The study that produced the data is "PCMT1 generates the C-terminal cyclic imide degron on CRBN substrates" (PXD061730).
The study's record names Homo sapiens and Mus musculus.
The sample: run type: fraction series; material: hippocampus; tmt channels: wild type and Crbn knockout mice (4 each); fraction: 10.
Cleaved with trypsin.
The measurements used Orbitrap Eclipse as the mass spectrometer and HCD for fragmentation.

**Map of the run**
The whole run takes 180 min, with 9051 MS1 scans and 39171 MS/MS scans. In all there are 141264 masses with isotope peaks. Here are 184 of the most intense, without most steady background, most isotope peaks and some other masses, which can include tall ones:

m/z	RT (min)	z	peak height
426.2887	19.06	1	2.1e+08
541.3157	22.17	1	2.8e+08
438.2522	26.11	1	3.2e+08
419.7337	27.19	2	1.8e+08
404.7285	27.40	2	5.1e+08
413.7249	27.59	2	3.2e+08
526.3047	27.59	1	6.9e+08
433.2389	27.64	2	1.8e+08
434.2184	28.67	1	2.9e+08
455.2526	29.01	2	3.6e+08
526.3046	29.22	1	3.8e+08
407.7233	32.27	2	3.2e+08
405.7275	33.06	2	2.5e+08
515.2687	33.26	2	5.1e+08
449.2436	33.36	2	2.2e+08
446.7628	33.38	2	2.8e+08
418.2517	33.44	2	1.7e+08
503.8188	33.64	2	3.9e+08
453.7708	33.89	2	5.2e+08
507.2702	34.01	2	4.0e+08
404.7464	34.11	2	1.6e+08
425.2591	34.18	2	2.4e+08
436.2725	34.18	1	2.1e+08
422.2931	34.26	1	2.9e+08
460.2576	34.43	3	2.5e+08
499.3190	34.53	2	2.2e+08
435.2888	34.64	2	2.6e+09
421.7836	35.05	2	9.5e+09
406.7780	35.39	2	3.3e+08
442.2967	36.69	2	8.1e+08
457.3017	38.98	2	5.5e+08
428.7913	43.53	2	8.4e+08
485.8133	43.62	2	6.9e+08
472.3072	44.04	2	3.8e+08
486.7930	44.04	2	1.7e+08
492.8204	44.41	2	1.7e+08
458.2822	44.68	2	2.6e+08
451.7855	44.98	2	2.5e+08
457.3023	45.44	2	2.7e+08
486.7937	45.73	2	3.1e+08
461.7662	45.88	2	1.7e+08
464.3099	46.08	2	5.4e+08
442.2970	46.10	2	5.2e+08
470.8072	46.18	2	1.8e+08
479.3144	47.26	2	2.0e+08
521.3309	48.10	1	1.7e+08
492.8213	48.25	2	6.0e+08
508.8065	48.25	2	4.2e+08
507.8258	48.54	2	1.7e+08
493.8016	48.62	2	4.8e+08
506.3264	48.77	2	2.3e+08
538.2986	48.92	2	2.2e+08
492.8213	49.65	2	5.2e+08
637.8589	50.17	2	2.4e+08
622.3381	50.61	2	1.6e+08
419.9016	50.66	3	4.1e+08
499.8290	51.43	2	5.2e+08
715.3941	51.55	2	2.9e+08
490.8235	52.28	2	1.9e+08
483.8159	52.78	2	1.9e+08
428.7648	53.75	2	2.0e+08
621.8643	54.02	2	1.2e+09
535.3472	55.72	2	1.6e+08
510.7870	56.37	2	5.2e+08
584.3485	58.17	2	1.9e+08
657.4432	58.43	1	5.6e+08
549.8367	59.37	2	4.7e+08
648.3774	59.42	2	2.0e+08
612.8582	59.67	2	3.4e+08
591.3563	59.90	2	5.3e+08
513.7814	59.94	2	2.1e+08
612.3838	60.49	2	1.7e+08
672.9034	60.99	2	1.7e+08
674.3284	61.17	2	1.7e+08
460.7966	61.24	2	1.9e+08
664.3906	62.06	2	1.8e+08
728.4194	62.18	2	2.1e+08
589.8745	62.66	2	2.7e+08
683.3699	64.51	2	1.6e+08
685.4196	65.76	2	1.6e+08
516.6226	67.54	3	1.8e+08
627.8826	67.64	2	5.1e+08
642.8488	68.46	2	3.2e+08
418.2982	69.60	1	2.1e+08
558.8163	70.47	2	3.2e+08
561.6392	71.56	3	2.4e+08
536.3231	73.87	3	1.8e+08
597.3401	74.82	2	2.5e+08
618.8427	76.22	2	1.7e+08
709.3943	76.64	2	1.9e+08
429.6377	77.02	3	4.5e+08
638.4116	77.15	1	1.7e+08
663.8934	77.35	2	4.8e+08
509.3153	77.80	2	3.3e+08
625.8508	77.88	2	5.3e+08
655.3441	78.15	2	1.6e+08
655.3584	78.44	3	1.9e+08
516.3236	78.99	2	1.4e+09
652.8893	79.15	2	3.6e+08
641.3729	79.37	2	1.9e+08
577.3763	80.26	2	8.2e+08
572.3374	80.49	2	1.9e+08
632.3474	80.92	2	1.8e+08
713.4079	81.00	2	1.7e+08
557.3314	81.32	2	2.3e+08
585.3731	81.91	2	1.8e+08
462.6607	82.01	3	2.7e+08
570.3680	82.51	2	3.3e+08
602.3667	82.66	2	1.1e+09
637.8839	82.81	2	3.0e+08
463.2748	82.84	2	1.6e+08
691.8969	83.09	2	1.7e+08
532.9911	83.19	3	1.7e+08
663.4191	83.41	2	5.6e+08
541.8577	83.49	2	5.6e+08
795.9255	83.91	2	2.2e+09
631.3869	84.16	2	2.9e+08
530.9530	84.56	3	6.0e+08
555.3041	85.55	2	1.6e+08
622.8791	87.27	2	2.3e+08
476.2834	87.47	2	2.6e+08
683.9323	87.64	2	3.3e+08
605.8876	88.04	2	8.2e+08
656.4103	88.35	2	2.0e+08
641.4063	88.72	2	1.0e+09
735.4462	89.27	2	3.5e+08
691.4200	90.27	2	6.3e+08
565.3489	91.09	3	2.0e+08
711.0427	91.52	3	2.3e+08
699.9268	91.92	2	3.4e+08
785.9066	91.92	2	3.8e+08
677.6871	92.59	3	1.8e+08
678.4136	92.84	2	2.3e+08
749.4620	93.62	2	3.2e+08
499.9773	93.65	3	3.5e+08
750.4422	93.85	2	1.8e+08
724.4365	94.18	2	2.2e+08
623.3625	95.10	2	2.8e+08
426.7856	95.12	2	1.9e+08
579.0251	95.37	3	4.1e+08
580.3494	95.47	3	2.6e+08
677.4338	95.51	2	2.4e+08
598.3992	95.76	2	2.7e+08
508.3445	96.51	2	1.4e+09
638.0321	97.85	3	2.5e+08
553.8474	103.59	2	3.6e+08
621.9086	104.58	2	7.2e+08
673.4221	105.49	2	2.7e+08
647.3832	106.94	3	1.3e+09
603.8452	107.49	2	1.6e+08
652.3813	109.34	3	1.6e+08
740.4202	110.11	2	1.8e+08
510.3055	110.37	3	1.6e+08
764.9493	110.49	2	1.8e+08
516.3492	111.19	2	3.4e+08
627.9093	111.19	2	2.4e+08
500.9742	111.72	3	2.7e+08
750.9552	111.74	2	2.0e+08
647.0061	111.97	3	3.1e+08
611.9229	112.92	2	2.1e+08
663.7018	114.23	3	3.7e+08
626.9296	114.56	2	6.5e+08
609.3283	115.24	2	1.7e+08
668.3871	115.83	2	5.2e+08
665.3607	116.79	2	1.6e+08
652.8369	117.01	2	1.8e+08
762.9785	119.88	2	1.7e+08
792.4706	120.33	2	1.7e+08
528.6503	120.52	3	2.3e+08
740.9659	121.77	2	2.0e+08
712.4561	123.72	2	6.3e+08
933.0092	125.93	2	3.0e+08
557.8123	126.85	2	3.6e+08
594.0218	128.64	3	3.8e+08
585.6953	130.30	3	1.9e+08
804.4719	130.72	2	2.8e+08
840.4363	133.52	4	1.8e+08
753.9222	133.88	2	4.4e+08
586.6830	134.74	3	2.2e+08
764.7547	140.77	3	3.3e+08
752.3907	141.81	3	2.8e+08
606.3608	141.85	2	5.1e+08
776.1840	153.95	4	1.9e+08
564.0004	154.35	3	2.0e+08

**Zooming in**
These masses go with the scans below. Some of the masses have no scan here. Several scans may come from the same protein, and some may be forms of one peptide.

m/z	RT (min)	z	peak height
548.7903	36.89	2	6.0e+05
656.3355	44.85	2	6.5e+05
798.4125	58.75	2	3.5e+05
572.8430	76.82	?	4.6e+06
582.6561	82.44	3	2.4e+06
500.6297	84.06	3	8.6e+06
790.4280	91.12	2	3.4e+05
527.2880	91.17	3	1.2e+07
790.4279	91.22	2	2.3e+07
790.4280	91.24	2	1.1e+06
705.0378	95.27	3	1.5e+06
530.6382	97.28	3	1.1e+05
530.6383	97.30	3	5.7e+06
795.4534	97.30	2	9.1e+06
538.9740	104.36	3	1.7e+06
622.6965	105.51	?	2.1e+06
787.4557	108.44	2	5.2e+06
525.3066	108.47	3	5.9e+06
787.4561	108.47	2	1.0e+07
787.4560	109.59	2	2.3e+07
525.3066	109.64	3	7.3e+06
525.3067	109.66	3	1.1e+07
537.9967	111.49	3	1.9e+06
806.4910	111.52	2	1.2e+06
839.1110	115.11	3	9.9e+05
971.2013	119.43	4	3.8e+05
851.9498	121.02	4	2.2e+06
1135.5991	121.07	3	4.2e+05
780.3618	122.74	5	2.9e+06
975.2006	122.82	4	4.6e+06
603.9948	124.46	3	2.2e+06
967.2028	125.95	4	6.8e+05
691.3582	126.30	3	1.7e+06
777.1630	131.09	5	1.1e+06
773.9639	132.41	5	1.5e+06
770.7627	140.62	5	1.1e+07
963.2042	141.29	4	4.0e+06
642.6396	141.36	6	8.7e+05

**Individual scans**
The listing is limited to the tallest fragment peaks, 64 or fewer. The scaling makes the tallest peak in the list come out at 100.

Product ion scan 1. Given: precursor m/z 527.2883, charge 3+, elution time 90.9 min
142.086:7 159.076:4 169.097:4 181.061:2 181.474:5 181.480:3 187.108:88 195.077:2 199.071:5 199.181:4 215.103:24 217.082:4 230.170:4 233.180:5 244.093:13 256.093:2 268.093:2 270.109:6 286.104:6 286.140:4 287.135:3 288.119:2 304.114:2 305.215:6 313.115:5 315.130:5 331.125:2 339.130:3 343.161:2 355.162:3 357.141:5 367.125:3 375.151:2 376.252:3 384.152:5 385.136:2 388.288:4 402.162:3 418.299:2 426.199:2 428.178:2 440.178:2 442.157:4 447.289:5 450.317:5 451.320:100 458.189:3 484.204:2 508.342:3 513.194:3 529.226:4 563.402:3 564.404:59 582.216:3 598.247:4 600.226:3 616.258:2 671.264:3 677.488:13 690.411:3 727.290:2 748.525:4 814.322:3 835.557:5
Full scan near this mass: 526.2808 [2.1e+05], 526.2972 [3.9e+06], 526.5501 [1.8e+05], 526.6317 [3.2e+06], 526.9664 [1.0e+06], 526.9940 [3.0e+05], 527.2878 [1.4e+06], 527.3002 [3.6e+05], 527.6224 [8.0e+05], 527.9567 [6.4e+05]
Hits: {"DVAGDASESALLK[TMTpro]": "high, 99%"}
From: Sodium/potassium-transporting ATPase subunit alpha-3 (Atp1a3, Q6PIC6)
What each peak is:
159.076 internal AS
187.108 a2
199.071 internal SE-H2O
215.103 b2
217.082 internal SE
244.093 internal AGD
270.109 internal ASE-H2O
286.104 internal SES-H2O
286.140 b3
288.119 internal ASE
304.114 internal SES
305.215 whole tag
315.130 internal AGDA
331.125 internal GDAS
343.161 b4
375.151 internal ASES
440.178 b5-H2O
451.320 y1
458.189 b5
529.226 b6
564.404 y2
598.247 b7-H2O
616.258 b7
677.488 y3
727.290 b8-H2O
748.525 y4
814.322 b9-H2O
835.557 y5

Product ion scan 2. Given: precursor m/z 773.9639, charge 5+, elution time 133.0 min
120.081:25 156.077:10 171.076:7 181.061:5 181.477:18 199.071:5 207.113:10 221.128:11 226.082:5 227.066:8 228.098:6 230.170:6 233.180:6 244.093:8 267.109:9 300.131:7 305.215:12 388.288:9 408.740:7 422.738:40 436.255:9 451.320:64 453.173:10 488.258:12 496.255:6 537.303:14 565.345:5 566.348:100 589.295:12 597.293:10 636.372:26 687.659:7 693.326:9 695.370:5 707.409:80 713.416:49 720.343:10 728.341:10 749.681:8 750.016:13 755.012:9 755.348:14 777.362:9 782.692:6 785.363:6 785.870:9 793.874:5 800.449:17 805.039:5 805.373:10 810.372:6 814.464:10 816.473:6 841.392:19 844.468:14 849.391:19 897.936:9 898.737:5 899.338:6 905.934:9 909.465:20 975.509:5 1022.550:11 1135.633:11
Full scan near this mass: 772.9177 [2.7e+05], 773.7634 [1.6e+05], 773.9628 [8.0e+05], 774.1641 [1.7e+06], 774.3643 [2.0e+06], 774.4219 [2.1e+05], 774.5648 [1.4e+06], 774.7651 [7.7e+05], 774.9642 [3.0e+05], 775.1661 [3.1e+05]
Hits: {"[TMTpro]-MTVAHM[Oxidation]WFDNQIHEADTTEDQSGTSFDK[TMTpro]": "fairly high, 95%", "[TMTpro]-MTVAHMW[Oxidation]FDNQIHEADTTEDQSGTSFDK[TMTpro]": "very low, 5%"}
From: Sodium/potassium-transporting ATPase subunit alpha-3 (Atp1a3, Q6PIC6)
What each peak is (best match):
120.081 immonium F
244.093 internal DQ
267.109 internal HE
305.215 whole tag
422.738 b5²⁺
436.255 b1
451.320 y1
453.173 internal HEAD
496.255 b6²⁺
537.303 b2
566.348 y2
589.295 b7²⁺
636.372 b3
687.659 b14³⁺
707.409 b4
713.416 y3
720.343 b9²⁺
749.681 b16³⁺
750.016 b16³⁺ isotope
777.362 b10²⁺
800.449 y4
816.473 a5
841.392 b11²⁺
844.468 b5
897.936 b12²⁺

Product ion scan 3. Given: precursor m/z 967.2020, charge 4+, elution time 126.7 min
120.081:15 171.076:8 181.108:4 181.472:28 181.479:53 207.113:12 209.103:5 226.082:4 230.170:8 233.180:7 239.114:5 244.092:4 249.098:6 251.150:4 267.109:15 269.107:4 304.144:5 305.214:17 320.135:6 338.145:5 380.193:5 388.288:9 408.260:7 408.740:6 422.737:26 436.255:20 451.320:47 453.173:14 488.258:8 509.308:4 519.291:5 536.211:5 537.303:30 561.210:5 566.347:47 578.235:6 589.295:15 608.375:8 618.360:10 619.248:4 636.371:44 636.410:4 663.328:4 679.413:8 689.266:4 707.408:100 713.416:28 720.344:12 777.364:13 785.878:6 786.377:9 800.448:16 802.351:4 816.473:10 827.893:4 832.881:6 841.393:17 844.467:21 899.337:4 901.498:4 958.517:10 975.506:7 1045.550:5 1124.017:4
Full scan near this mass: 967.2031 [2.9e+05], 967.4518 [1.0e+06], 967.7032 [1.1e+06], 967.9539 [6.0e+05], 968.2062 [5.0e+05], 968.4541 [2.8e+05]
Same neutral mass as scan 2, in a different charge state, but 6 min earlier. The peaks in common include that scan's b7²⁺, b9²⁺, b10²⁺, b11²⁺, y1, y2, y3 and y4.
Hits: {"[TMTpro]-MTVAHM[Oxidation]WFDNQIHEADTTEDQSGTSFDK[TMTpro]": "low, 55%", "[TMTpro]-MTVAHMW[Oxidation]FDNQIHEADTTEDQSGTSFDK[TMTpro]": "low, 45%"}
From: Sodium/potassium-transporting ATPase subunit alpha-3 (Atp1a3, Q6PIC6)
What each peak is (best match):
120.081 immonium F
181.108 internal AH-CO
209.103 internal AH
239.114 internal HE-CO
244.092 internal DQ
249.098 internal HE-H2O
251.150 internal IH
267.109 internal HE
305.214 whole tag
320.135 internal HEA-H2O
338.145 internal HEA
380.193 internal IHE
408.260 a1
422.737 b5²⁺
436.255 b1
451.320 y1
453.173 internal HEAD
509.308 a2
519.291 b2-H2O
537.303 b2
566.347 y2
589.295 b7²⁺
608.375 a3
618.360 b3-H2O
636.371 b3
679.413 a4
707.408 b4
713.416 y3
720.344 b9²⁺
777.364 b10²⁺
800.448 y4
816.473 a5
832.881 b11-NH3²⁺
841.393 b11²⁺
844.467 b5
901.498 y5
958.517 y6
1045.550 y7
1124.017 b16²⁺

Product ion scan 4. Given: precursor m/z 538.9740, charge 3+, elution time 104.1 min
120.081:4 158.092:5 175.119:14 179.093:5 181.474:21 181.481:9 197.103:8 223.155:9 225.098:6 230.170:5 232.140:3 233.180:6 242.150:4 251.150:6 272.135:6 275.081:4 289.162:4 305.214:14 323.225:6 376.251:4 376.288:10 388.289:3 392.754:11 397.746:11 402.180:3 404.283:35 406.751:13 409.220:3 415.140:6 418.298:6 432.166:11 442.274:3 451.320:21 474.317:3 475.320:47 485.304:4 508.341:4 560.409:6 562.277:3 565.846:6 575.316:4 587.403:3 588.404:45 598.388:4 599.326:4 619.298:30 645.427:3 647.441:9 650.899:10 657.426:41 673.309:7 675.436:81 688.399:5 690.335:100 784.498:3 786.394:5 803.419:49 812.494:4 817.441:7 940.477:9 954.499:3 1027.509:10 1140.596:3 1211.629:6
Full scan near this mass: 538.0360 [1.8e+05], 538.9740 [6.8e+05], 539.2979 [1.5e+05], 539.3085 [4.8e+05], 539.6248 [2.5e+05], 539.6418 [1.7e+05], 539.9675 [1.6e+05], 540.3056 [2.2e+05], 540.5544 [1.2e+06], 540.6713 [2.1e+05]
Hits: {"[TMTpro]-VALSHIAGLC[Carbamidomethyl]NR": "high, 99%"}
From: Sodium/potassium-transporting ATPase subunit alpha-3 (Atp1a3, Q6PIC6)
What each peak is:
158.092 y1-NH3
175.119 y1
223.155 internal HI-CO
225.098 y3²⁺
242.150 internal IAG
251.150 internal HI
272.135 y2-NH3
275.081 internal C[Carbamidomethyl]N
289.162 y2
305.214 whole tag
376.288 a1
397.746 b5-H2O²⁺
402.180 internal AGLC[Carbamidomethyl]
404.283 b1
406.751 b5²⁺
409.220 internal ALSH
432.166 y3-NH3
475.320 b2
560.409 a3
562.277 y4
588.404 b3
619.298 y5
647.441 a4
657.426 b4-H2O
673.309 y6-NH3
675.436 b4
690.335 y6
784.498 a5
786.394 y7-NH3
803.419 y7
812.494 b5
940.477 y8
1027.509 y9
1140.596 y10
1211.629 y11

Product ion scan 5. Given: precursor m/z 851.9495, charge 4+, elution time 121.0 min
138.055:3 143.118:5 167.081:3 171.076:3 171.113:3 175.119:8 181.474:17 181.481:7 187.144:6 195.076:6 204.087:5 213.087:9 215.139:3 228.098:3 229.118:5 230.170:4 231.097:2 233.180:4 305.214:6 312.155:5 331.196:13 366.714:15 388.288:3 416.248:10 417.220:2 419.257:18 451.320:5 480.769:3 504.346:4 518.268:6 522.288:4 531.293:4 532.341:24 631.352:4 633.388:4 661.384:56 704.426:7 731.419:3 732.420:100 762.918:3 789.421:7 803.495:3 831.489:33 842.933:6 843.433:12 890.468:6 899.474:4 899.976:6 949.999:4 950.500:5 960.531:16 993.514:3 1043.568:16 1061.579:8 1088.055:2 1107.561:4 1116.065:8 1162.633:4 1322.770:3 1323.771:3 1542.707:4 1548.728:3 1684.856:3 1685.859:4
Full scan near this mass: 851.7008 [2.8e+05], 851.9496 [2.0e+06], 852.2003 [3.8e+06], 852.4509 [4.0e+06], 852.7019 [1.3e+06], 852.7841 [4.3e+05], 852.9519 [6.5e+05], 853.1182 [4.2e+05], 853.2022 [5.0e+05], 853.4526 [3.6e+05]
Hits: {"[TMTpro]-NLEAVETLGSTSTIC[Carbamidomethyl]SDK[TMTpro]TGTLTQNR": "high, 99%"}
From: Sodium/potassium-transporting ATPase subunit alpha-3 (Atp1a3, Q6PIC6) (or a close relative)
What each peak is:
143.118 internal AV-CO
171.113 internal AV
175.119 y1
187.144 internal TL-CO
213.087 internal ET-H2O
215.139 internal TL
229.118 internal VE
231.097 internal ET
305.214 whole tag
417.220 y3
419.257 b1
504.346 a2
518.268 y4
532.341 b2
631.352 y5
633.388 a3
661.384 b3
704.426 a4
732.420 b4
762.918 y11²⁺
789.421 y7
803.495 a5
831.489 b5
842.933 y12²⁺
843.433 y12²⁺ isotope
890.468 y8
899.474 y13²⁺
899.976 y13²⁺ isotope
949.999 y14²⁺
950.500 y14²⁺ isotope
960.531 b6
993.514 y15²⁺
1043.568 b7-H2O
1061.579 b7
1107.561 y18-NH3²⁺
1116.065 y18²⁺
1322.770 y9
1323.771 y9 isotope
1684.856 y12
1685.859 y12 isotope

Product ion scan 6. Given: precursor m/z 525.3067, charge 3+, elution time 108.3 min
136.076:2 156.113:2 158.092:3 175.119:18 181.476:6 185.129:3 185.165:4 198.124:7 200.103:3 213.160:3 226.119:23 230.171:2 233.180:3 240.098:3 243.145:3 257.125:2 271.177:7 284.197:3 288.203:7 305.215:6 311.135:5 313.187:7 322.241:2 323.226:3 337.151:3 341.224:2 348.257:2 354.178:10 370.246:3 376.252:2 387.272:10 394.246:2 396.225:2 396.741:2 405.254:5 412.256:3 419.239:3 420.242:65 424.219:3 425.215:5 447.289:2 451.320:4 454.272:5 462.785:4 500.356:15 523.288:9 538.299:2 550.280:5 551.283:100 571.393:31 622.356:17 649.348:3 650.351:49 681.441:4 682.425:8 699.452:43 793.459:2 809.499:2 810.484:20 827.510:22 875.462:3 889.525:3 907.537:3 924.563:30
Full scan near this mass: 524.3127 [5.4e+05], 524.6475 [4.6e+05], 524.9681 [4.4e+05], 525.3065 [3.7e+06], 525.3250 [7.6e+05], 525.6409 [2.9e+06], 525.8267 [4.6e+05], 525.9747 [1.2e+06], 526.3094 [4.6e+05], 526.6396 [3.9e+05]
Hits: {"[TMTpro]-N[Deamidated]MVPQQALVIR": "high, 99%"}
From: Sodium/potassium-transporting ATPase subunit alpha-3 (Atp1a3, Q6PIC6) (or a close relative)
What each peak is:
158.092 y1-NH3
175.119 y1
185.129 internal AL
185.165 internal LV-CO
198.124 internal PQ-CO
200.103 internal QA
213.160 internal LV
226.119 internal PQ
257.125 internal QQ
271.177 y2-NH3
284.197 internal ALV
288.203 y2
305.215 whole tag
313.187 internal QAL
354.178 internal PQQ
370.246 y3-NH3
387.272 y3
412.256 internal QALV
420.242 b1
425.215 internal PQQA
454.272 y8-NH3²⁺
462.785 y8²⁺
500.356 y4
523.288 a2
538.299 internal PQQAL
551.283 b2
571.393 y5
622.356 a3
650.351 b3
682.425 y6-NH3
699.452 y6
810.484 y7-NH3
827.510 y7
875.462 b5
907.537 y8-NH3
924.563 y8

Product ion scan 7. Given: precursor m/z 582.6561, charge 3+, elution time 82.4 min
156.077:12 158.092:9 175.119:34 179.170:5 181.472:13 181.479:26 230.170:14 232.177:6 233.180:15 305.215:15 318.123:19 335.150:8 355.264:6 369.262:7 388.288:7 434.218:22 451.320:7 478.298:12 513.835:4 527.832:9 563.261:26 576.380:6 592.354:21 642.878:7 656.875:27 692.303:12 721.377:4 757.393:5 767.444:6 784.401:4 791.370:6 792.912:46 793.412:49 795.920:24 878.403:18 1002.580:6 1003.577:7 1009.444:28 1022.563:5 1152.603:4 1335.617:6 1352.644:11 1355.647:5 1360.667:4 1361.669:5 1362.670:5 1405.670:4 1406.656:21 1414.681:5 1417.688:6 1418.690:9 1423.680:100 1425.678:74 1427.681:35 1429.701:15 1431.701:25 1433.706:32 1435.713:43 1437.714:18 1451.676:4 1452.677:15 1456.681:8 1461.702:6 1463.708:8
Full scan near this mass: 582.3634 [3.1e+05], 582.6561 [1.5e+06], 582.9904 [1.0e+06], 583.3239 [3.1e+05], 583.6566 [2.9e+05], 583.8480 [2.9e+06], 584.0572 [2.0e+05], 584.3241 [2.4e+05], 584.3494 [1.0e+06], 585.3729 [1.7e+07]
Hits: {"[TMTpro]-K[TMTpro]MSVEEVC[Carbamidomethyl]R": "high, 99%"}
From: Sodium/potassium-transporting ATPase subunit alpha-3 (Atp1a3, Q6PIC6)
What each peak is:
158.092 y1-NH3
175.119 y1
305.215 whole tag
318.123 y2-NH3
335.150 y2
369.262 b1²⁺
434.218 y3
478.298 b3²⁺
527.832 b4²⁺
563.261 y4
592.354 b5²⁺
656.875 b6²⁺
692.303 y5
791.370 y6
878.403 y7
1009.444 y8

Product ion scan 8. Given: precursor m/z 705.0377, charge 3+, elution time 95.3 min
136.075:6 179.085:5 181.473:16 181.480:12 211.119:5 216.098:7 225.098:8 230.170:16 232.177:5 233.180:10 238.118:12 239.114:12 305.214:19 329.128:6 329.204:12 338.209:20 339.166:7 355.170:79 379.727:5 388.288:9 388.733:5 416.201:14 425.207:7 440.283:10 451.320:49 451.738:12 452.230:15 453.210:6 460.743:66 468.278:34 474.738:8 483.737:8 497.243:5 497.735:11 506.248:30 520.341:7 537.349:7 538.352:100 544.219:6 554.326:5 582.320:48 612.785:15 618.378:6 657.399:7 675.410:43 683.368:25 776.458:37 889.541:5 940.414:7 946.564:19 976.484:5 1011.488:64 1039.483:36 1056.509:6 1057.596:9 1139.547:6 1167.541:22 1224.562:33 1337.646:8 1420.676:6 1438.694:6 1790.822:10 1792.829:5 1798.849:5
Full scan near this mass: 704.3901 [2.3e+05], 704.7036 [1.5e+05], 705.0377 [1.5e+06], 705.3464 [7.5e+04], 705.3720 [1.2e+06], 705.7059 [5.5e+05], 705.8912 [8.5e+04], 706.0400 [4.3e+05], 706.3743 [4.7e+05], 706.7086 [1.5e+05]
Hits: {"[TMTpro]-YNTD[Dehydrated]C[Carbamidomethyl]VQGLTHSK[TMTpro]": "fairly high, 85%", "something unlisted": "very low, 15%"}
From: Sodium/potassium-transporting ATPase subunit alpha-3 (Atp1a3, Q6PIC6)
What each peak is:
136.075 immonium Y
211.119 internal TH-CO
216.098 internal NT
225.098 internal HS
239.114 internal TH
305.214 whole tag
329.204 y3-H2O²⁺
338.209 y3²⁺
379.727 y4-H2O²⁺
388.733 y4²⁺
440.283 a1
451.320 y1
468.278 b1
520.341 y2-H2O
538.352 y2
554.326 a2
582.320 b2
657.399 y3-H2O
675.410 y3
683.368 b3
776.458 y4
889.541 y5
940.414 b5
946.564 y6
1011.488 a6
1039.483 b6
1057.596 y7-NH3
1139.547 a7
1167.541 b7
1224.562 b8
1337.646 b9
1420.676 b10-H2O
1438.694 b10

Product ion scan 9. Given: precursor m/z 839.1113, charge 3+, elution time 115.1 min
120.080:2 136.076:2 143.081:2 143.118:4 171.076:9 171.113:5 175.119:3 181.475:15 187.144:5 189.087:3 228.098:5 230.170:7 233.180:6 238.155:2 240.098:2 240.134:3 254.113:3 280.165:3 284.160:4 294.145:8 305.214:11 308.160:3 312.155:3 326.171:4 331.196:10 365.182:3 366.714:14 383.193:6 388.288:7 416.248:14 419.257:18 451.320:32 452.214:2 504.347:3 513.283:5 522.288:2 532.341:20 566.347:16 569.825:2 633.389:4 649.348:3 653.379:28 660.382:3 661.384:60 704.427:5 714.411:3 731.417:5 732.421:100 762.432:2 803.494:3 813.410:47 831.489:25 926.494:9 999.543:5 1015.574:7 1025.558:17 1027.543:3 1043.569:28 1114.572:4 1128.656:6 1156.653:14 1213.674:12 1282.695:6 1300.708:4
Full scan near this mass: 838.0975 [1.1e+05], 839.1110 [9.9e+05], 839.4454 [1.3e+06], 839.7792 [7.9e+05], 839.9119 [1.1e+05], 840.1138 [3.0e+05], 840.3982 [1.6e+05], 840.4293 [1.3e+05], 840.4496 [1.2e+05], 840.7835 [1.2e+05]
Compared with scan 5, this peptide measures about 889.46 Da lighter. Shared peaks include scan 5's b1, b2, b3, b4 and b5.
Hits: {"[TMTpro]-NLEAVET[Dehydrated]LGSTSTIC[Carbamidomethyl]SDK[TMTpro]": "medium, 65%", "[TMTpro]-NLEAVE[Dehydrated]TLGSTSTIC[Carbamidomethyl]SDK[TMTpro]": "very low, 25%"}
From: Sodium/potassium-transporting ATPase subunit alpha-3 (Atp1a3, Q6PIC6) (or a close relative)
What each peak is (best match):
143.118 internal AV-CO
171.076 internal ST-H2O
171.113 internal AV
189.087 internal ST
294.145 internal VET[Dehydrated]-H2O
305.214 whole tag
308.160 internal ET[Dehydrated]L-H2O
312.155 internal VET[Dehydrated]
326.171 internal ET[Dehydrated]L
383.193 internal AVET[Dehydrated]
419.257 b1
451.320 y1
504.347 a2
532.341 b2
566.347 y2
633.389 a3
653.379 y3
661.384 b3
704.427 a4
714.411 b4-H2O
732.421 b4
803.494 a5
813.410 y4
831.489 b5
926.494 y5
1015.574 a7
1025.558 b7-H2O
1027.543 y6
1043.569 b7
1114.572 y7
1128.656 a8
1156.653 b8
1213.674 b9
1282.695 b10-H2O
1300.708 b10

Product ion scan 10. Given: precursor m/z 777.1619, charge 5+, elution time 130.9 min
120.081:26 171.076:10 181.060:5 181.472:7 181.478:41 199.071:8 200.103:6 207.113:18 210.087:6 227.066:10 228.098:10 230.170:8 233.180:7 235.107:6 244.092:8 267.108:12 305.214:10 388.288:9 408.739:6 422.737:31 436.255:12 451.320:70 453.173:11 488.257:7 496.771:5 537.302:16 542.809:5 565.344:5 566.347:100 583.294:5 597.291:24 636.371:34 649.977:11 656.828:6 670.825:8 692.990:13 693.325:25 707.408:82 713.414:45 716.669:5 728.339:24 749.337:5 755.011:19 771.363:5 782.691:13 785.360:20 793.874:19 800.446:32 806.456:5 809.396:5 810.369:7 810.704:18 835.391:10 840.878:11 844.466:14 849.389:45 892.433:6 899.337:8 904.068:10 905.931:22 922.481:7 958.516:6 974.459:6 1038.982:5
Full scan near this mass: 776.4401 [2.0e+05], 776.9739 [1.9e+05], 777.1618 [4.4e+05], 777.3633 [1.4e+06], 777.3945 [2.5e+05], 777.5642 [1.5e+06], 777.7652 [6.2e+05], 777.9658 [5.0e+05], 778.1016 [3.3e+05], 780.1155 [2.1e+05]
Against scan 2, this peptide measures about 15.99 Da heavier. Recurring here: that scan's b3, b4, b5, b5²⁺, y1, y2, y3 and y4. Shifted by that mass, divided by the ion's charge: that scan's b7²⁺ to 597.291, b9²⁺ to 728.339, b10²⁺ to 785.360, b11²⁺ to 849.389, b12²⁺ to 905.931.
Hits: {"[TMTpro]-MTVAHM[Oxidation]W[Oxidation]FDNQIHEADTTEDQSGTSFDK[TMTpro]": "high, 99%"}
From: Sodium/potassium-transporting ATPase subunit alpha-3 (Atp1a3, Q6PIC6)
What each peak is:
120.081 immonium F
207.113 internal SF-CO
235.107 internal SF
244.092 internal DQ
267.108 internal HE
305.214 whole tag
422.737 b5²⁺
436.255 b1
451.320 y1
453.173 internal HEAD
537.302 b2
566.347 y2
597.291 b7²⁺
636.371 b3
649.977 b13³⁺
670.825 b8²⁺
692.990 b14³⁺
693.325 b14³⁺ isotope
707.408 b4
713.414 y3
716.669 b15³⁺
728.339 b9²⁺
755.011 b16³⁺
785.360 b10²⁺
800.446 y4
840.878 b11-NH3²⁺
844.466 b5
849.389 b11²⁺
905.931 b12²⁺
958.516 y6
974.459 b13²⁺
1038.982 b14²⁺

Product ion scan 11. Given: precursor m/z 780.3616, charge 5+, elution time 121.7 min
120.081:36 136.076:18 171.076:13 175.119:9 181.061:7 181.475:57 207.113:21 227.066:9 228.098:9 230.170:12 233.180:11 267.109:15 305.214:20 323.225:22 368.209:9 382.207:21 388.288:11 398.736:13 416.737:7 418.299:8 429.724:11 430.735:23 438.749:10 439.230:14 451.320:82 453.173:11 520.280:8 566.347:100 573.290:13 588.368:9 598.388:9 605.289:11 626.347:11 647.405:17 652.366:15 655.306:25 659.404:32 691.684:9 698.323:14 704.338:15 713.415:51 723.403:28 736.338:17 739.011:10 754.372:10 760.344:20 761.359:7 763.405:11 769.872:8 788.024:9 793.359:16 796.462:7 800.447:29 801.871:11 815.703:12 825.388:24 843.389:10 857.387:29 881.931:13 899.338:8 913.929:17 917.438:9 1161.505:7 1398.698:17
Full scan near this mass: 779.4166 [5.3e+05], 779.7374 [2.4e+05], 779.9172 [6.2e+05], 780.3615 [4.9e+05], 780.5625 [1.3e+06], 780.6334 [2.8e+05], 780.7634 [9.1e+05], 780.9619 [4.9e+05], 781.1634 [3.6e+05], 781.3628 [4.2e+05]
Relative to scan 10, this peptide measures about 16.00 Da heavier. Shared peaks include that scan's y1, y2, y3 and y4. Moved by the same mass, divided by the ion's charge: scan 10's b3 to 652.366, b4 to 723.403, b5²⁺ to 430.735, b7²⁺ to 605.289, b9²⁺ to 736.338.
Hits: {"[TMTpro]-M[Oxidation]TVAHMW[Dioxidation]FDNQIHEADTTEDQSGTSFDK[TMTpro]": "medium, 80%", "[TMTpro]-M[Oxidation]TVAHM[Dioxidation]WFDNQIHEADTTEDQSGTSFDK[TMTpro]": "very low, 10%"}
From: Sodium/potassium-transporting ATPase subunit alpha-3 (Atp1a3, Q6PIC6)
What each peak is (best match):
120.081 immonium F
267.109 internal HE
305.214 whole tag
430.735 b5²⁺
451.320 y1
453.173 internal HEAD
566.347 y2
588.368 b3-CH4SO
605.289 b7²⁺
652.366 b3
655.306 b13³⁺
659.404 b4-CH4SO
698.323 b14³⁺
713.415 y3
723.403 b4
736.338 b9²⁺
760.344 b16³⁺
793.359 b10²⁺
796.462 b5-CH4SO
800.447 y4
801.871 y12-NH3²⁺
857.387 b11²⁺
913.929 b12²⁺

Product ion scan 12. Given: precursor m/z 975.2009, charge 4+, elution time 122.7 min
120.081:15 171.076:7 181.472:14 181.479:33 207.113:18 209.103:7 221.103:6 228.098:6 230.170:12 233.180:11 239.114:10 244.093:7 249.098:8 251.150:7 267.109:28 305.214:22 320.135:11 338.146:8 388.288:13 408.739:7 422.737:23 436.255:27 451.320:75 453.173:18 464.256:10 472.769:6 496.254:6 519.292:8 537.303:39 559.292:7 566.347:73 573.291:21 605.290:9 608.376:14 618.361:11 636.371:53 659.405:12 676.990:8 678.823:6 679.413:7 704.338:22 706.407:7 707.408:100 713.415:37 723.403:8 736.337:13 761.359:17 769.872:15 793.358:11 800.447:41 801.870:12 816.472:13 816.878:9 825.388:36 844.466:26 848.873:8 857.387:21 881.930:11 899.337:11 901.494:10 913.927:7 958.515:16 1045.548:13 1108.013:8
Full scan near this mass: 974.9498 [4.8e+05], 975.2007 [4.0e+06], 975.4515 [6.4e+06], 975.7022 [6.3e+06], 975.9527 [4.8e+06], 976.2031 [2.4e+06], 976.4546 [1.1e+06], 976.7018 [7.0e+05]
Relative to scan 10, the neutral mass is about 16.00 Da heavier. Recurring here: scan 10's b4, b5, b5²⁺, y1, y2, y3, y4 and y6. Moved by the same mass, divided by the ion's charge: scan 10's b7²⁺ to 605.290, b8²⁺ to 678.823, b9²⁺ to 736.337, b10²⁺ to 793.358, b11²⁺ to 857.387.
Hits: {"[TMTpro]-MTVAHM[Oxidation]W[Dioxidation]FDNQIHEADTTEDQSGTSFDK[TMTpro]": "fairly high, 90%"}
From: Sodium/potassium-transporting ATPase subunit alpha-3 (Atp1a3, Q6PIC6)
What each peak is:
120.081 immonium F
209.103 internal AH
239.114 internal HE-CO
244.093 internal DQ
249.098 internal HE-H2O
251.150 internal IH
267.109 internal HE
305.214 whole tag
320.135 internal HEA-H2O
338.146 internal HEA
422.737 b5²⁺
436.255 b1
451.320 y1
453.173 internal HEAD
496.254 b6²⁺
519.292 b2-H2O
537.303 b2
566.347 y2
605.290 b7²⁺
608.376 a3
618.361 b3-H2O
636.371 b3
678.823 b8²⁺
679.413 a4
707.408 b4
713.415 y3
736.337 b9²⁺
793.358 b10²⁺
800.447 y4
801.870 y12-NH3²⁺
816.472 a5
844.466 b5
848.873 b11-NH3²⁺
857.387 b11²⁺
901.494 y5
913.927 b12²⁺
958.515 y6
1045.548 y7

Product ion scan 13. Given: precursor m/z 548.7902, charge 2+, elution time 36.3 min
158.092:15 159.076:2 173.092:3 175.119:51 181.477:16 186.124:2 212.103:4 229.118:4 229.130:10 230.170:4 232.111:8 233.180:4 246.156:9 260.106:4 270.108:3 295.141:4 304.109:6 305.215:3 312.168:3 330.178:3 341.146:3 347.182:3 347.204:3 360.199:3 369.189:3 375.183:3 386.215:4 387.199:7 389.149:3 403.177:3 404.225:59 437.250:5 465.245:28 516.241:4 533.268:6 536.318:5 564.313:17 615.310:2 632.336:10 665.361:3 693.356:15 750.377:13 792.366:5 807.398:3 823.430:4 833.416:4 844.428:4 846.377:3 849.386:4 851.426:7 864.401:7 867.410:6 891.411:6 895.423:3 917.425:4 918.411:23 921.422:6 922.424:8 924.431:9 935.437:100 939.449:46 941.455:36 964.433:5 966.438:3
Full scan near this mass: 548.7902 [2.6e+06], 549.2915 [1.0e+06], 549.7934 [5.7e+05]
Hits: {"[TMTpro]-C[Carbamidomethyl]VEGTAR": "high, 99%"}
From: Sodium/potassium-transporting ATPase subunit alpha-3 (Atp1a3, Q6PIC6) (or a close relative)
What each peak is:
158.092 y1-NH3
159.076 internal GT
173.092 internal TA
175.119 y1
229.118 internal VE
229.130 y2-NH3
246.156 y2
305.215 whole tag
330.178 y3-NH3
347.204 y3
386.215 y4-H2O
387.199 y4-NH3
404.225 y4
437.250 a1
465.245 b1
516.241 y5-NH3
533.268 y5
536.318 a2
564.313 b2
615.310 y6-NH3
632.336 y6
665.361 a3
693.356 b3
750.377 b4
823.430 a5
833.416 b5-H2O
851.426 b5

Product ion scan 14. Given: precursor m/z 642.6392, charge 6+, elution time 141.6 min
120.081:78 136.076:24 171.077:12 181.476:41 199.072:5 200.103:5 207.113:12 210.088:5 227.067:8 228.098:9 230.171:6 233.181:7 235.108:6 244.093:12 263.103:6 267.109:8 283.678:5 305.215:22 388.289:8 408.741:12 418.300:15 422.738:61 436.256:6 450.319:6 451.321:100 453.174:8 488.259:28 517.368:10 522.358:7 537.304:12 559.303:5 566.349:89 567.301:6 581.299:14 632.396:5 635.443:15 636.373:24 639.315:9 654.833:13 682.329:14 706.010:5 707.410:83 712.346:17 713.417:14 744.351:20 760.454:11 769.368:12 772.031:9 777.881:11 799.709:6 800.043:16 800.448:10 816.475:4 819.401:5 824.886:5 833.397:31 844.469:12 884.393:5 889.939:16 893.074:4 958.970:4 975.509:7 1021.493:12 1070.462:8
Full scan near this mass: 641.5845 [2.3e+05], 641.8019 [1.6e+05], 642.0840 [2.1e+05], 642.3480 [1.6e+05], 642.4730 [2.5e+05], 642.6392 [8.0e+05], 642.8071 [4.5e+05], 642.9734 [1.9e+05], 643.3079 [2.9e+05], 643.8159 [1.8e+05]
Hits: {"[TMTpro]-MTVAHMWFDNQIHEADTTEDQSGTSFDK[TMTpro] isolated at M+1": "high, 99%"}
From: Sodium/potassium-transporting ATPase subunit alpha-3 (Atp1a3, Q6PIC6)
What each peak is:
120.081 immonium F
207.113 internal SF-CO
235.108 internal SF
244.093 internal DQ
263.103 internal FD
267.109 internal HE
283.678 y2²⁺
305.215 whole tag
422.738 b5²⁺
436.256 b1
451.321 y1
453.174 internal HEAD
488.259 b6²⁺
537.304 b2
566.349 y2
581.299 b7²⁺
636.373 b3
639.315 b13³⁺
654.833 b8²⁺
682.329 b14³⁺
706.010 b15³⁺
707.410 b4
712.346 b9²⁺
713.417 y3
744.351 b16³⁺
769.368 b10²⁺
800.448 y4
816.475 a5
824.886 b11-NH3²⁺
833.397 b11²⁺
844.469 b5
889.939 b12²⁺
893.074 b20³⁺
975.509 b6

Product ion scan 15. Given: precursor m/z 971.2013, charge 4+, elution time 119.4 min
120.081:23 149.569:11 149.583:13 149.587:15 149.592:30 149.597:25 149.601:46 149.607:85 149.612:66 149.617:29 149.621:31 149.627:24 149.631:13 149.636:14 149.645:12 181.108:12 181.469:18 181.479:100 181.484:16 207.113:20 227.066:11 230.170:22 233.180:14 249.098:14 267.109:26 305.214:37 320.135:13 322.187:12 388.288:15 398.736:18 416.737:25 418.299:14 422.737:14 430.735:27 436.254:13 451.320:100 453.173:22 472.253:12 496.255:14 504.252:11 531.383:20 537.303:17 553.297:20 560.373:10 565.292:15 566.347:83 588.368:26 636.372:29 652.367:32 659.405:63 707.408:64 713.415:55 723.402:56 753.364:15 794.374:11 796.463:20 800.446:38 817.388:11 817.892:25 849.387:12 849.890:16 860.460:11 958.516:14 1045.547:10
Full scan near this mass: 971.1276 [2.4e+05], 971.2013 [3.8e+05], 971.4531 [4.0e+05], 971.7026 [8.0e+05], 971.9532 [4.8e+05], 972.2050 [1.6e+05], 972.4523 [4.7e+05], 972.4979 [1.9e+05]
The same neutral mass as scan 10, in a different charge state, but 11 min earlier. A modification may sit on another residue here, which would move the fragments between the two sites. Shared peaks include that scan's b11²⁺, y1, y2, y3, y4 and y6.
Hits: {"[TMTpro]-M[Oxidation]TVAHM[Oxidation]WFDNQIHEADTTEDQSGTSFDK[TMTpro]": "fairly high, 90%"}
From: Sodium/potassium-transporting ATPase subunit alpha-3 (Atp1a3, Q6PIC6)
What each peak is:
120.081 immonium F
305.214 whole tag
430.735 b5²⁺
451.320 y1
453.173 internal HEAD
504.252 b6²⁺
553.297 b2
566.347 y2
588.368 b3-CH4SO
652.367 b3
659.405 b4-CH4SO
713.415 y3
723.402 b4
796.463 b5-CH4SO
800.446 y4
849.387 b11²⁺
849.890 b11²⁺ isotope
860.460 b5
958.516 y6
1045.547 y7

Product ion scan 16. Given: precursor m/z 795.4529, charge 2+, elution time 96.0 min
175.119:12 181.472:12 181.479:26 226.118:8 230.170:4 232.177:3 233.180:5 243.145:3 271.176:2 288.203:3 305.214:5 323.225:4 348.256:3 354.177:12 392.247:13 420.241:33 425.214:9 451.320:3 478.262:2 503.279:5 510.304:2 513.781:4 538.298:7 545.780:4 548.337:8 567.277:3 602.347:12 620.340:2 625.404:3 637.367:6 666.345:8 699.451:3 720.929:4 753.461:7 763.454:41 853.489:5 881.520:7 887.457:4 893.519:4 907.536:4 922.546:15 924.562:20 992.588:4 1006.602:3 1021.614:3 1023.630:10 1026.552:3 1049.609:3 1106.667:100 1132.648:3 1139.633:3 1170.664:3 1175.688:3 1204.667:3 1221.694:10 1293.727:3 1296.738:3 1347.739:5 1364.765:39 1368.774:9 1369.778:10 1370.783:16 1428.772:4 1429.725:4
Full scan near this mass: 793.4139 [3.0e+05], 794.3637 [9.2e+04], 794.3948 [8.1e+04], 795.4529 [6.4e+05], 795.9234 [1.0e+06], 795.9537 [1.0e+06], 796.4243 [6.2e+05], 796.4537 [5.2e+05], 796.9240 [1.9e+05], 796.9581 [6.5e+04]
Relative to scan 6, this peptide measures about 15.99 Da heavier. Recurring here: that scan's b1, y1, y2, y6 and y8. Shifted by that mass: scan 6's b2 to 567.277, b3 to 666.345.
Hits: {"[TMTpro]-N[Deamidated]M[Oxidation]VPQQALVIR": "high, 99%"}
From: Sodium/potassium-transporting ATPase subunit alpha-3 (Atp1a3, Q6PIC6) (or a close relative)
What each peak is:
175.119 y1
271.176 y2-NH3
288.203 y2
305.214 whole tag
354.177 internal PQQ
392.247 a1
420.241 b1
425.214 internal PQQA
503.279 b2-CH4SO
538.298 internal PQQAL
567.277 b2
602.347 b3-CH4SO
637.367 internal PQQALV
666.345 b3
699.451 y6
763.454 p-CH4SO²⁺
907.536 y8-NH3
924.562 y8
1006.602 y9-NH3
1023.630 y9
1026.552 b7-CH4SO
1106.667 y10-CH4SO
1139.633 b8-CH4SO
1170.664 y10

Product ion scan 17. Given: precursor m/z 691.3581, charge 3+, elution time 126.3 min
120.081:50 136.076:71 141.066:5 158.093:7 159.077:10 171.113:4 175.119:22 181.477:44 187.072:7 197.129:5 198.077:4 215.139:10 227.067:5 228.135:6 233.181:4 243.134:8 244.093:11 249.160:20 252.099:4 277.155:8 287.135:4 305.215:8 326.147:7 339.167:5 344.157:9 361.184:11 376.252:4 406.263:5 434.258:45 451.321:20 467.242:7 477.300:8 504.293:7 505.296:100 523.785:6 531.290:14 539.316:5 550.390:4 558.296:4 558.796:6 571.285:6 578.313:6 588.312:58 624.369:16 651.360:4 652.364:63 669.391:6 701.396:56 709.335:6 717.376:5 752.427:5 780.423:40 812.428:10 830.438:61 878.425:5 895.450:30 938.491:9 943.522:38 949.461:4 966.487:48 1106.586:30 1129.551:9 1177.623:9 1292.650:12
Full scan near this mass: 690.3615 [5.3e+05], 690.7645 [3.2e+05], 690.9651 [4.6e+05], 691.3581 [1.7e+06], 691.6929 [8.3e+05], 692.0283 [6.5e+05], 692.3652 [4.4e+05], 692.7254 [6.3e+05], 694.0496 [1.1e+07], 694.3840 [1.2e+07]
Hits: {"[TMTpro]-EAFQN[Deamidated]AYLELGGLGER": "high, 99%"}
From: Sodium/potassium-transporting ATPase subunit alpha-3 (Atp1a3, Q6PIC6) (or a close relative)
What each peak is:
120.081 immonium F
136.076 immonium Y
158.093 y1-NH3
159.077 internal N[Deamidated]A-CO
171.113 internal LG
175.119 y1
187.072 internal N[Deamidated]A
215.139 internal LE-CO
228.135 internal LGG
243.134 internal LE
244.093 internal QN[Deamidated]
249.160 internal YL-CO
277.155 internal YL
287.135 y2-NH3
305.215 whole tag
344.157 y3-NH3
361.184 y3
406.263 a1
434.258 b1
477.300 a2
505.296 b2
531.290 y5
571.285 y6-NH3
588.312 y6
624.369 a3
652.364 b3
701.396 y7
752.427 a4
780.423 b4
812.428 y8-H2O
830.438 y8
878.425 b5-NH3
895.450 b5
938.491 a6
943.522 y9
949.461 b6-NH3
966.487 b6
1106.586 y10
1129.551 b7
1177.623 y11
1292.650 y12

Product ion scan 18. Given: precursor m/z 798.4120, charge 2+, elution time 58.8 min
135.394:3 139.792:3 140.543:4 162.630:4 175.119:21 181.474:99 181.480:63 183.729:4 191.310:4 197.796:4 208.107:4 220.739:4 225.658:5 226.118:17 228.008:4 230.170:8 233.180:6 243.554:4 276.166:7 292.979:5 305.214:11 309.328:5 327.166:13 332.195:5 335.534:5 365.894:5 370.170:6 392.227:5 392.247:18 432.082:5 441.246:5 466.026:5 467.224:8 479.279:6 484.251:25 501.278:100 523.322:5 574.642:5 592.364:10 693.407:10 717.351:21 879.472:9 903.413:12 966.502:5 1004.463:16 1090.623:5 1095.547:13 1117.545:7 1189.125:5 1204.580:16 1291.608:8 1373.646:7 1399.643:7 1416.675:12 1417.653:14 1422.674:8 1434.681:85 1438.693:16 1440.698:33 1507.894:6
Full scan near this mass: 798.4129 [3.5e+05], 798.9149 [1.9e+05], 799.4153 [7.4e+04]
Hits: {"[TMTpro]-SSLTGESEPQTR": "high, 99%"}
From: Sodium/potassium-transporting ATPase subunit alpha-3 (Atp1a3, Q6PIC6) (or a close relative)
What each peak is:
175.119 y1
276.166 y2
305.214 whole tag
327.166 internal PQT
392.247 b1
479.279 b2
484.251 y4-NH3
501.278 y4
592.364 b3
693.407 b4
717.351 y6
879.472 b6
903.413 y8
966.502 b7
1004.463 y9
1095.547 b8
1117.545 y10
1204.580 y11

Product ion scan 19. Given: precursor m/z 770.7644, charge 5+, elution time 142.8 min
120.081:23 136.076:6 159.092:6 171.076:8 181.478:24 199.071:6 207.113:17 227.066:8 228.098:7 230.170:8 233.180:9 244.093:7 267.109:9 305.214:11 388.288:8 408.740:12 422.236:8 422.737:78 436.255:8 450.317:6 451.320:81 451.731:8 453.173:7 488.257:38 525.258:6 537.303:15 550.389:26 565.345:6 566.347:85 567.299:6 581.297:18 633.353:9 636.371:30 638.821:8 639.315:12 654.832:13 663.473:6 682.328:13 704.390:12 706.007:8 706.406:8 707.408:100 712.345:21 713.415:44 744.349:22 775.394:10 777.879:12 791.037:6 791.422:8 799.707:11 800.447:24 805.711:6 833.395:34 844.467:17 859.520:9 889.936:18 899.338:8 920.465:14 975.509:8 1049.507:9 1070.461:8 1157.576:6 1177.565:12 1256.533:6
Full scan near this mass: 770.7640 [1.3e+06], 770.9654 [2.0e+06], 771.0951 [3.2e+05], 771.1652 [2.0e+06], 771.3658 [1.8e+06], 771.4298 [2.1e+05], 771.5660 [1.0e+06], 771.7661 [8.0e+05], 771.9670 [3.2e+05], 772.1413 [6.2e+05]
Relative to scan 2, the neutral mass is about 16.00 Da lighter. Recurring here: scan 2's b3, b4, b5, b5²⁺, y1, y2, y3 and y4. Moved by the same mass, divided by the ion's charge: scan 2's b6²⁺ to 488.257, b7²⁺ to 581.297, b9²⁺ to 712.345, b11²⁺ to 833.395, b12²⁺ to 889.936.
Hits: {"[TMTpro]-MTVAHMWFDNQIHEADTTEDQSGTSFDK[TMTpro]": "high, 99%"}
From: Sodium/potassium-transporting ATPase subunit alpha-3 (Atp1a3, Q6PIC6)
What each peak is:
120.081 immonium F
159.092 immonium W
244.093 internal DQ
267.109 internal HE
305.214 whole tag
422.737 b5²⁺
436.255 b1
451.320 y1
453.173 internal HEAD
488.257 b6²⁺
537.303 b2
566.347 y2
581.297 b7²⁺
636.371 b3
639.315 b13³⁺
654.832 b8²⁺
682.328 b14³⁺
706.007 b15³⁺
707.408 b4
712.345 b9²⁺
713.415 y3
744.349 b16³⁺
800.447 y4
833.395 b11²⁺
844.467 b5
889.936 b12²⁺
975.509 b6
1049.507 b15-H2O²⁺

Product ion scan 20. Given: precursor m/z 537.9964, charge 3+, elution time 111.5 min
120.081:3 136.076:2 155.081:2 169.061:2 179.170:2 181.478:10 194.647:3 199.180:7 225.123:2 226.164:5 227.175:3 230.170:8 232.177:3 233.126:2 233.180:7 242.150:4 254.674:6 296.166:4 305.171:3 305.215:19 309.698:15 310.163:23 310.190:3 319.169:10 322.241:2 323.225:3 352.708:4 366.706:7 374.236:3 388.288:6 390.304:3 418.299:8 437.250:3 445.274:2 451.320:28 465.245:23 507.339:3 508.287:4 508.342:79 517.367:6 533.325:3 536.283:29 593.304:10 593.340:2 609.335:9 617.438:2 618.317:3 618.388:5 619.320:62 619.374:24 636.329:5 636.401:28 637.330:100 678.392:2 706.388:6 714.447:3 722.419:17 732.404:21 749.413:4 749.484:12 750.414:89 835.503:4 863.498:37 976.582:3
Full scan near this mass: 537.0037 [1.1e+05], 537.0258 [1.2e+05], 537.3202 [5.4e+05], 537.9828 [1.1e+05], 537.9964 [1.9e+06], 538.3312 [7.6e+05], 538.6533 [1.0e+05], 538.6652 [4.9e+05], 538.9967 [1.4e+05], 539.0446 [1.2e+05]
Hits: {"[TMTpro]-C[Carbamidomethyl]ATILLQGK[TMTpro]": "high, 99%"}
From: Sodium/potassium-transporting ATPase subunit alpha-3 (Atp1a3, Q6PIC6)
What each peak is:
199.180 internal IL-CO
226.164 y1²⁺
227.175 internal IL
242.150 internal LQ
254.674 y2²⁺
305.215 whole tag
310.190 y3-NH3²⁺
437.250 a1
451.320 y1
465.245 b1
508.287 a2
508.342 y2
536.283 b2
609.335 a3
618.388 y3-H2O
619.320 b3-H2O
619.374 y3-NH3
636.401 y3
637.330 b3
722.419 a4
732.404 b4-H2O
749.484 y4
750.414 b4
835.503 a5
863.498 b5
976.582 b6

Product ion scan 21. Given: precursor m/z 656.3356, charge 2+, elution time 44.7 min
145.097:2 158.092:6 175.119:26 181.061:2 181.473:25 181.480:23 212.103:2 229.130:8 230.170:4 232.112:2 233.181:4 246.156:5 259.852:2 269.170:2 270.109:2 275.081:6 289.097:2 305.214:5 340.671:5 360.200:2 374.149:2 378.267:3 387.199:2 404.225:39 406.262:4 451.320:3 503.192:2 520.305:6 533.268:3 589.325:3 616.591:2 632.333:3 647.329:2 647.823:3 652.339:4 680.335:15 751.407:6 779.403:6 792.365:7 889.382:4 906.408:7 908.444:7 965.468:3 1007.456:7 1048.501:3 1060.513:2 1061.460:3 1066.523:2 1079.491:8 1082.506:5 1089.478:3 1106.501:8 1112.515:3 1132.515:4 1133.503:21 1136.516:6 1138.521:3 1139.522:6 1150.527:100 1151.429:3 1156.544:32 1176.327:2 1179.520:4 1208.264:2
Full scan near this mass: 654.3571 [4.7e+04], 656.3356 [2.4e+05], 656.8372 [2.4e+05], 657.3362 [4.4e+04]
Relative to scan 13, the neutral mass is about 215.09 Da heavier. Recurring here: scan 13's y1, y2, y4, y5 and y6. Shifted by that mass: scan 13's b1 to 680.335 (b3 here), b2 to 779.403 (b4 here), b3 to 908.444 (b5 here), b4 to 965.468 (b6 here), b5 to 1066.523 (b7 here).
Hits: {"[TMTpro]-TNC[Carbamidomethyl]VEGTAR": "high, 99%"}
From: Sodium/potassium-transporting ATPase subunit alpha-3 (Atp1a3, Q6PIC6) (or a close relative)
What each peak is:
158.092 y1-NH3
175.119 y1
229.130 y2-NH3
246.156 y2
305.214 whole tag
374.149 internal NC[Carbamidomethyl]V
378.267 a1
387.199 y4-NH3
404.225 y4
406.262 b1
503.192 internal NC[Carbamidomethyl]VE
520.305 b2
533.268 y5
632.333 y6
647.329 p-H2O²⁺
647.823 p-NH3²⁺
652.339 a3
680.335 b3
751.407 a4
779.403 b4
792.365 y7
889.382 y8-NH3
906.408 y8
908.444 b5
965.468 b6
1048.501 b7-H2O
1066.523 b7

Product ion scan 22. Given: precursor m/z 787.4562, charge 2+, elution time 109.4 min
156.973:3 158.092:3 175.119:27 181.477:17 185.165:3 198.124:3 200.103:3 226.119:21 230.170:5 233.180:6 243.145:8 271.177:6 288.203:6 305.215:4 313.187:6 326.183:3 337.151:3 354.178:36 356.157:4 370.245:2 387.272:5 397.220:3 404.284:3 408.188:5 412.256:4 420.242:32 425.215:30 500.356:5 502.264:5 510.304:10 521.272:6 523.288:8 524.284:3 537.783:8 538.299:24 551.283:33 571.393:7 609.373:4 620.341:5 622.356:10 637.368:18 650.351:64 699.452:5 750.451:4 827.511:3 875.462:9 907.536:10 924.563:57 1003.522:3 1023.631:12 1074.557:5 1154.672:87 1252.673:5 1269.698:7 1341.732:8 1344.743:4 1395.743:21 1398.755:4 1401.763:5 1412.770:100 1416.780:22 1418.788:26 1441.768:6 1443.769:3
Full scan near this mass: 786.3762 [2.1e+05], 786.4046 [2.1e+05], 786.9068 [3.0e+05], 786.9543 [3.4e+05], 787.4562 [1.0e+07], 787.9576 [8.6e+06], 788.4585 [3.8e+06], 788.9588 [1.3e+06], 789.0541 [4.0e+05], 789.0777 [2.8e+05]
The same neutral mass as scan 6, at another charge. Shared peaks include that scan's y1, y2, y3, y4, y5, y6, y7 and y8.
Hits: {"[TMTpro]-N[Deamidated]MVPQQALVIR": "high, 99%"}
From: Sodium/potassium-transporting ATPase subunit alpha-3 (Atp1a3, Q6PIC6) (or a close relative)
What each peak is:
158.092 y1-NH3
175.119 y1
198.124 internal PQ-CO
200.103 internal QA
226.119 internal PQ
271.177 y2-NH3
288.203 y2
305.215 whole tag
313.187 internal QAL
354.178 internal PQQ
370.245 y3-NH3
387.272 y3
412.256 internal QALV
420.242 b1
425.215 internal PQQA
500.356 y4
523.288 a2
538.299 internal PQQAL
551.283 b2
571.393 y5
622.356 a3
637.368 internal PQQALV
650.351 b3
699.452 y6
827.511 y7
875.462 b5
907.536 y8-NH3
924.563 y8
1003.522 b6
1023.631 y9
1074.557 b7
1154.672 y10

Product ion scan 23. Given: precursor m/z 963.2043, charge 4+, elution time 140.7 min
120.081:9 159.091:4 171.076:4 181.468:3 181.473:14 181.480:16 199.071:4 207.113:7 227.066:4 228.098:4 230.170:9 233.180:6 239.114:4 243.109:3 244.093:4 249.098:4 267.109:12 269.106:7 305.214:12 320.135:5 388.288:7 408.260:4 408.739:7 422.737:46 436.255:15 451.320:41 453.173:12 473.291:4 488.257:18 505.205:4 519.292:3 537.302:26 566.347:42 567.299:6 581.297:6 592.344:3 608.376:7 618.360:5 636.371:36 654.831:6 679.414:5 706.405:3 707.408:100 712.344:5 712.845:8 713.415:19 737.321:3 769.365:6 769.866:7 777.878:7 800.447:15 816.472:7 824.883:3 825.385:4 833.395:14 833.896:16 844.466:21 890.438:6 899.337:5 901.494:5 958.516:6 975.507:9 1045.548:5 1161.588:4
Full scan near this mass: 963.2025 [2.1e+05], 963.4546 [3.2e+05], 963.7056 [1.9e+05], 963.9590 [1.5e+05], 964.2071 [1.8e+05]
The same neutral mass as scan 19, at another charge, but 2 min earlier. The peaks in common include scan 19's b7²⁺, b8²⁺, b9²⁺, b11²⁺, y1, y2, y3 and y4.
Hits: {"[TMTpro]-MTVAHMWFDNQIHEADTTEDQSGTSFDK[TMTpro]": "high, 99%"}
From: Sodium/potassium-transporting ATPase subunit alpha-3 (Atp1a3, Q6PIC6)
What each peak is:
120.081 immonium F
159.091 immonium W
239.114 internal HE-CO
243.109 internal NQ
244.093 internal DQ
249.098 internal HE-H2O
267.109 internal HE
269.106 internal HM
305.214 whole tag
408.260 a1
422.737 b5²⁺
436.255 b1
451.320 y1
453.173 internal HEAD
488.257 b6²⁺
505.205 internal FDNQ
519.292 b2-H2O
537.302 b2
566.347 y2
581.297 b7²⁺
608.376 a3
618.360 b3-H2O
636.371 b3
654.831 b8²⁺
679.414 a4
707.408 b4
712.344 b9²⁺
712.845 b9²⁺ isotope
713.415 y3
769.365 b10²⁺
769.866 b10²⁺ isotope
800.447 y4
816.472 a5
824.883 b11-NH3²⁺
825.385 b11-NH3²⁺ isotope
833.395 b11²⁺
833.896 b11²⁺ isotope
844.466 b5
901.494 y5
958.516 y6
975.507 b6
1045.548 y7
1161.588 b7

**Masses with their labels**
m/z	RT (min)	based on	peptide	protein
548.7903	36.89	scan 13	[TMTpro]-C[Carbamidomethyl]VEGTAR	Atp1a3 (or a close relative)
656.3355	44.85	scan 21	[TMTpro]-TNC[Carbamidomethyl]VEGTAR	Atp1a3 (or a close relative)
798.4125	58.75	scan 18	[TMTpro]-SSLTGESEPQTR	Atp1a3 (or a close relative)
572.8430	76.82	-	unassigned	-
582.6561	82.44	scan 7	[TMTpro]-K[TMTpro]MSVEEVC[Carbamidomethyl]R	Atp1a3
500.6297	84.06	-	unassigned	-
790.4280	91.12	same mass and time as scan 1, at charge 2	DVAGDASESALLK[TMTpro]	Atp1a3
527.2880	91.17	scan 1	DVAGDASESALLK[TMTpro]	Atp1a3
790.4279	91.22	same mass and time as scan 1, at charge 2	DVAGDASESALLK[TMTpro]	Atp1a3
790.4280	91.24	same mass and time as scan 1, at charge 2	DVAGDASESALLK[TMTpro]	Atp1a3
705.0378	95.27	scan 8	[TMTpro]-YNTD[Dehydrated]C[Carbamidomethyl]VQGLTHSK[TMTpro]	Atp1a3
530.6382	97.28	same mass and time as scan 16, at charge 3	[TMTpro]-N[Deamidated]M[Oxidation]VPQQALVIR	Atp1a3 (or a close relative)
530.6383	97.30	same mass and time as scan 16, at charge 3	[TMTpro]-N[Deamidated]M[Oxidation]VPQQALVIR	Atp1a3 (or a close relative)
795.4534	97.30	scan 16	[TMTpro]-N[Deamidated]M[Oxidation]VPQQALVIR	Atp1a3 (or a close relative)
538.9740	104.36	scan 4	[TMTpro]-VALSHIAGLC[Carbamidomethyl]NR	Atp1a3
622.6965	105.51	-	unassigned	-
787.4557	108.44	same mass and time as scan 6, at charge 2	[TMTpro]-N[Deamidated]MVPQQALVIR	Atp1a3 (or a close relative)
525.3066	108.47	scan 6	[TMTpro]-N[Deamidated]MVPQQALVIR	Atp1a3 (or a close relative)
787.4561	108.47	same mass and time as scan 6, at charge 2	[TMTpro]-N[Deamidated]MVPQQALVIR	Atp1a3 (or a close relative)
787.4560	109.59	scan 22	[TMTpro]-N[Deamidated]MVPQQALVIR	Atp1a3 (or a close relative)
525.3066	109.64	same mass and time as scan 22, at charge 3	[TMTpro]-N[Deamidated]MVPQQALVIR	Atp1a3 (or a close relative)
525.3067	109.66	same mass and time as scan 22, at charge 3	[TMTpro]-N[Deamidated]MVPQQALVIR	Atp1a3 (or a close relative)
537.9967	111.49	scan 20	[TMTpro]-C[Carbamidomethyl]ATILLQGK[TMTpro]	Atp1a3
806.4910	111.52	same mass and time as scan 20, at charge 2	[TMTpro]-C[Carbamidomethyl]ATILLQGK[TMTpro]	Atp1a3
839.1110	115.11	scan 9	[TMTpro]-NLEAVET[Dehydrated]LGSTSTIC[Carbamidomethyl]SDK[TMTpro] (site uncertain)	Atp1a3 (or a close relative)
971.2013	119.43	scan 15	[TMTpro]-M[Oxidation]TVAHM[Oxidation]WFDNQIHEADTTEDQSGTSFDK[TMTpro]	Atp1a3
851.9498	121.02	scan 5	[TMTpro]-NLEAVETLGSTSTIC[Carbamidomethyl]SDK[TMTpro]TGTLTQNR	Atp1a3 (or a close relative)
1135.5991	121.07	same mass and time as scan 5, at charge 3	[TMTpro]-NLEAVETLGSTSTIC[Carbamidomethyl]SDK[TMTpro]TGTLTQNR	Atp1a3 (or a close relative)
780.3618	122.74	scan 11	[TMTpro]-M[Oxidation]TVAHMW[Dioxidation]FDNQIHEADTTEDQSGTSFDK[TMTpro] (site uncertain)	Atp1a3
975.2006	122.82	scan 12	[TMTpro]-MTVAHM[Oxidation]W[Dioxidation]FDNQIHEADTTEDQSGTSFDK[TMTpro]	Atp1a3
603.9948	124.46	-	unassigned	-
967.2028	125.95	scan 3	[TMTpro]-MTVAHM[Oxidation]WFDNQIHEADTTEDQSGTSFDK[TMTpro] (site uncertain)	Atp1a3
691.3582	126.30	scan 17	[TMTpro]-EAFQN[Deamidated]AYLELGGLGER	Atp1a3 (or a close relative)
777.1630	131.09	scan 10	[TMTpro]-MTVAHM[Oxidation]W[Oxidation]FDNQIHEADTTEDQSGTSFDK[TMTpro]	Atp1a3
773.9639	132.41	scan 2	[TMTpro]-MTVAHM[Oxidation]WFDNQIHEADTTEDQSGTSFDK[TMTpro] (site uncertain)	Atp1a3
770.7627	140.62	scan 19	[TMTpro]-MTVAHMWFDNQIHEADTTEDQSGTSFDK[TMTpro]	Atp1a3
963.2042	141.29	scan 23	[TMTpro]-MTVAHMWFDNQIHEADTTEDQSGTSFDK[TMTpro]	Atp1a3
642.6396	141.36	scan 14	[TMTpro]-MTVAHMWFDNQIHEADTTEDQSGTSFDK[TMTpro] isolated at M+1	Atp1a3

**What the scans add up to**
- Scans 1, 2, 3, 4, 5, 6, 7, 8, 9, 10, 11, 12, 13, 14, 15, 16, 17, 18, 19, 20, 21, 22 and 23: 13 peptides of Sodium/potassium-transporting ATPase subunit alpha-3 (Atp1a3, Q6PIC6). These scans cover residues 35-43, 45-57, 153-163, 206-217, 237-245, 350-403, 409-420, 436-448, 508-516 and 526-541 of its 1013 residues. 7 of the peptides could also come from a close relative.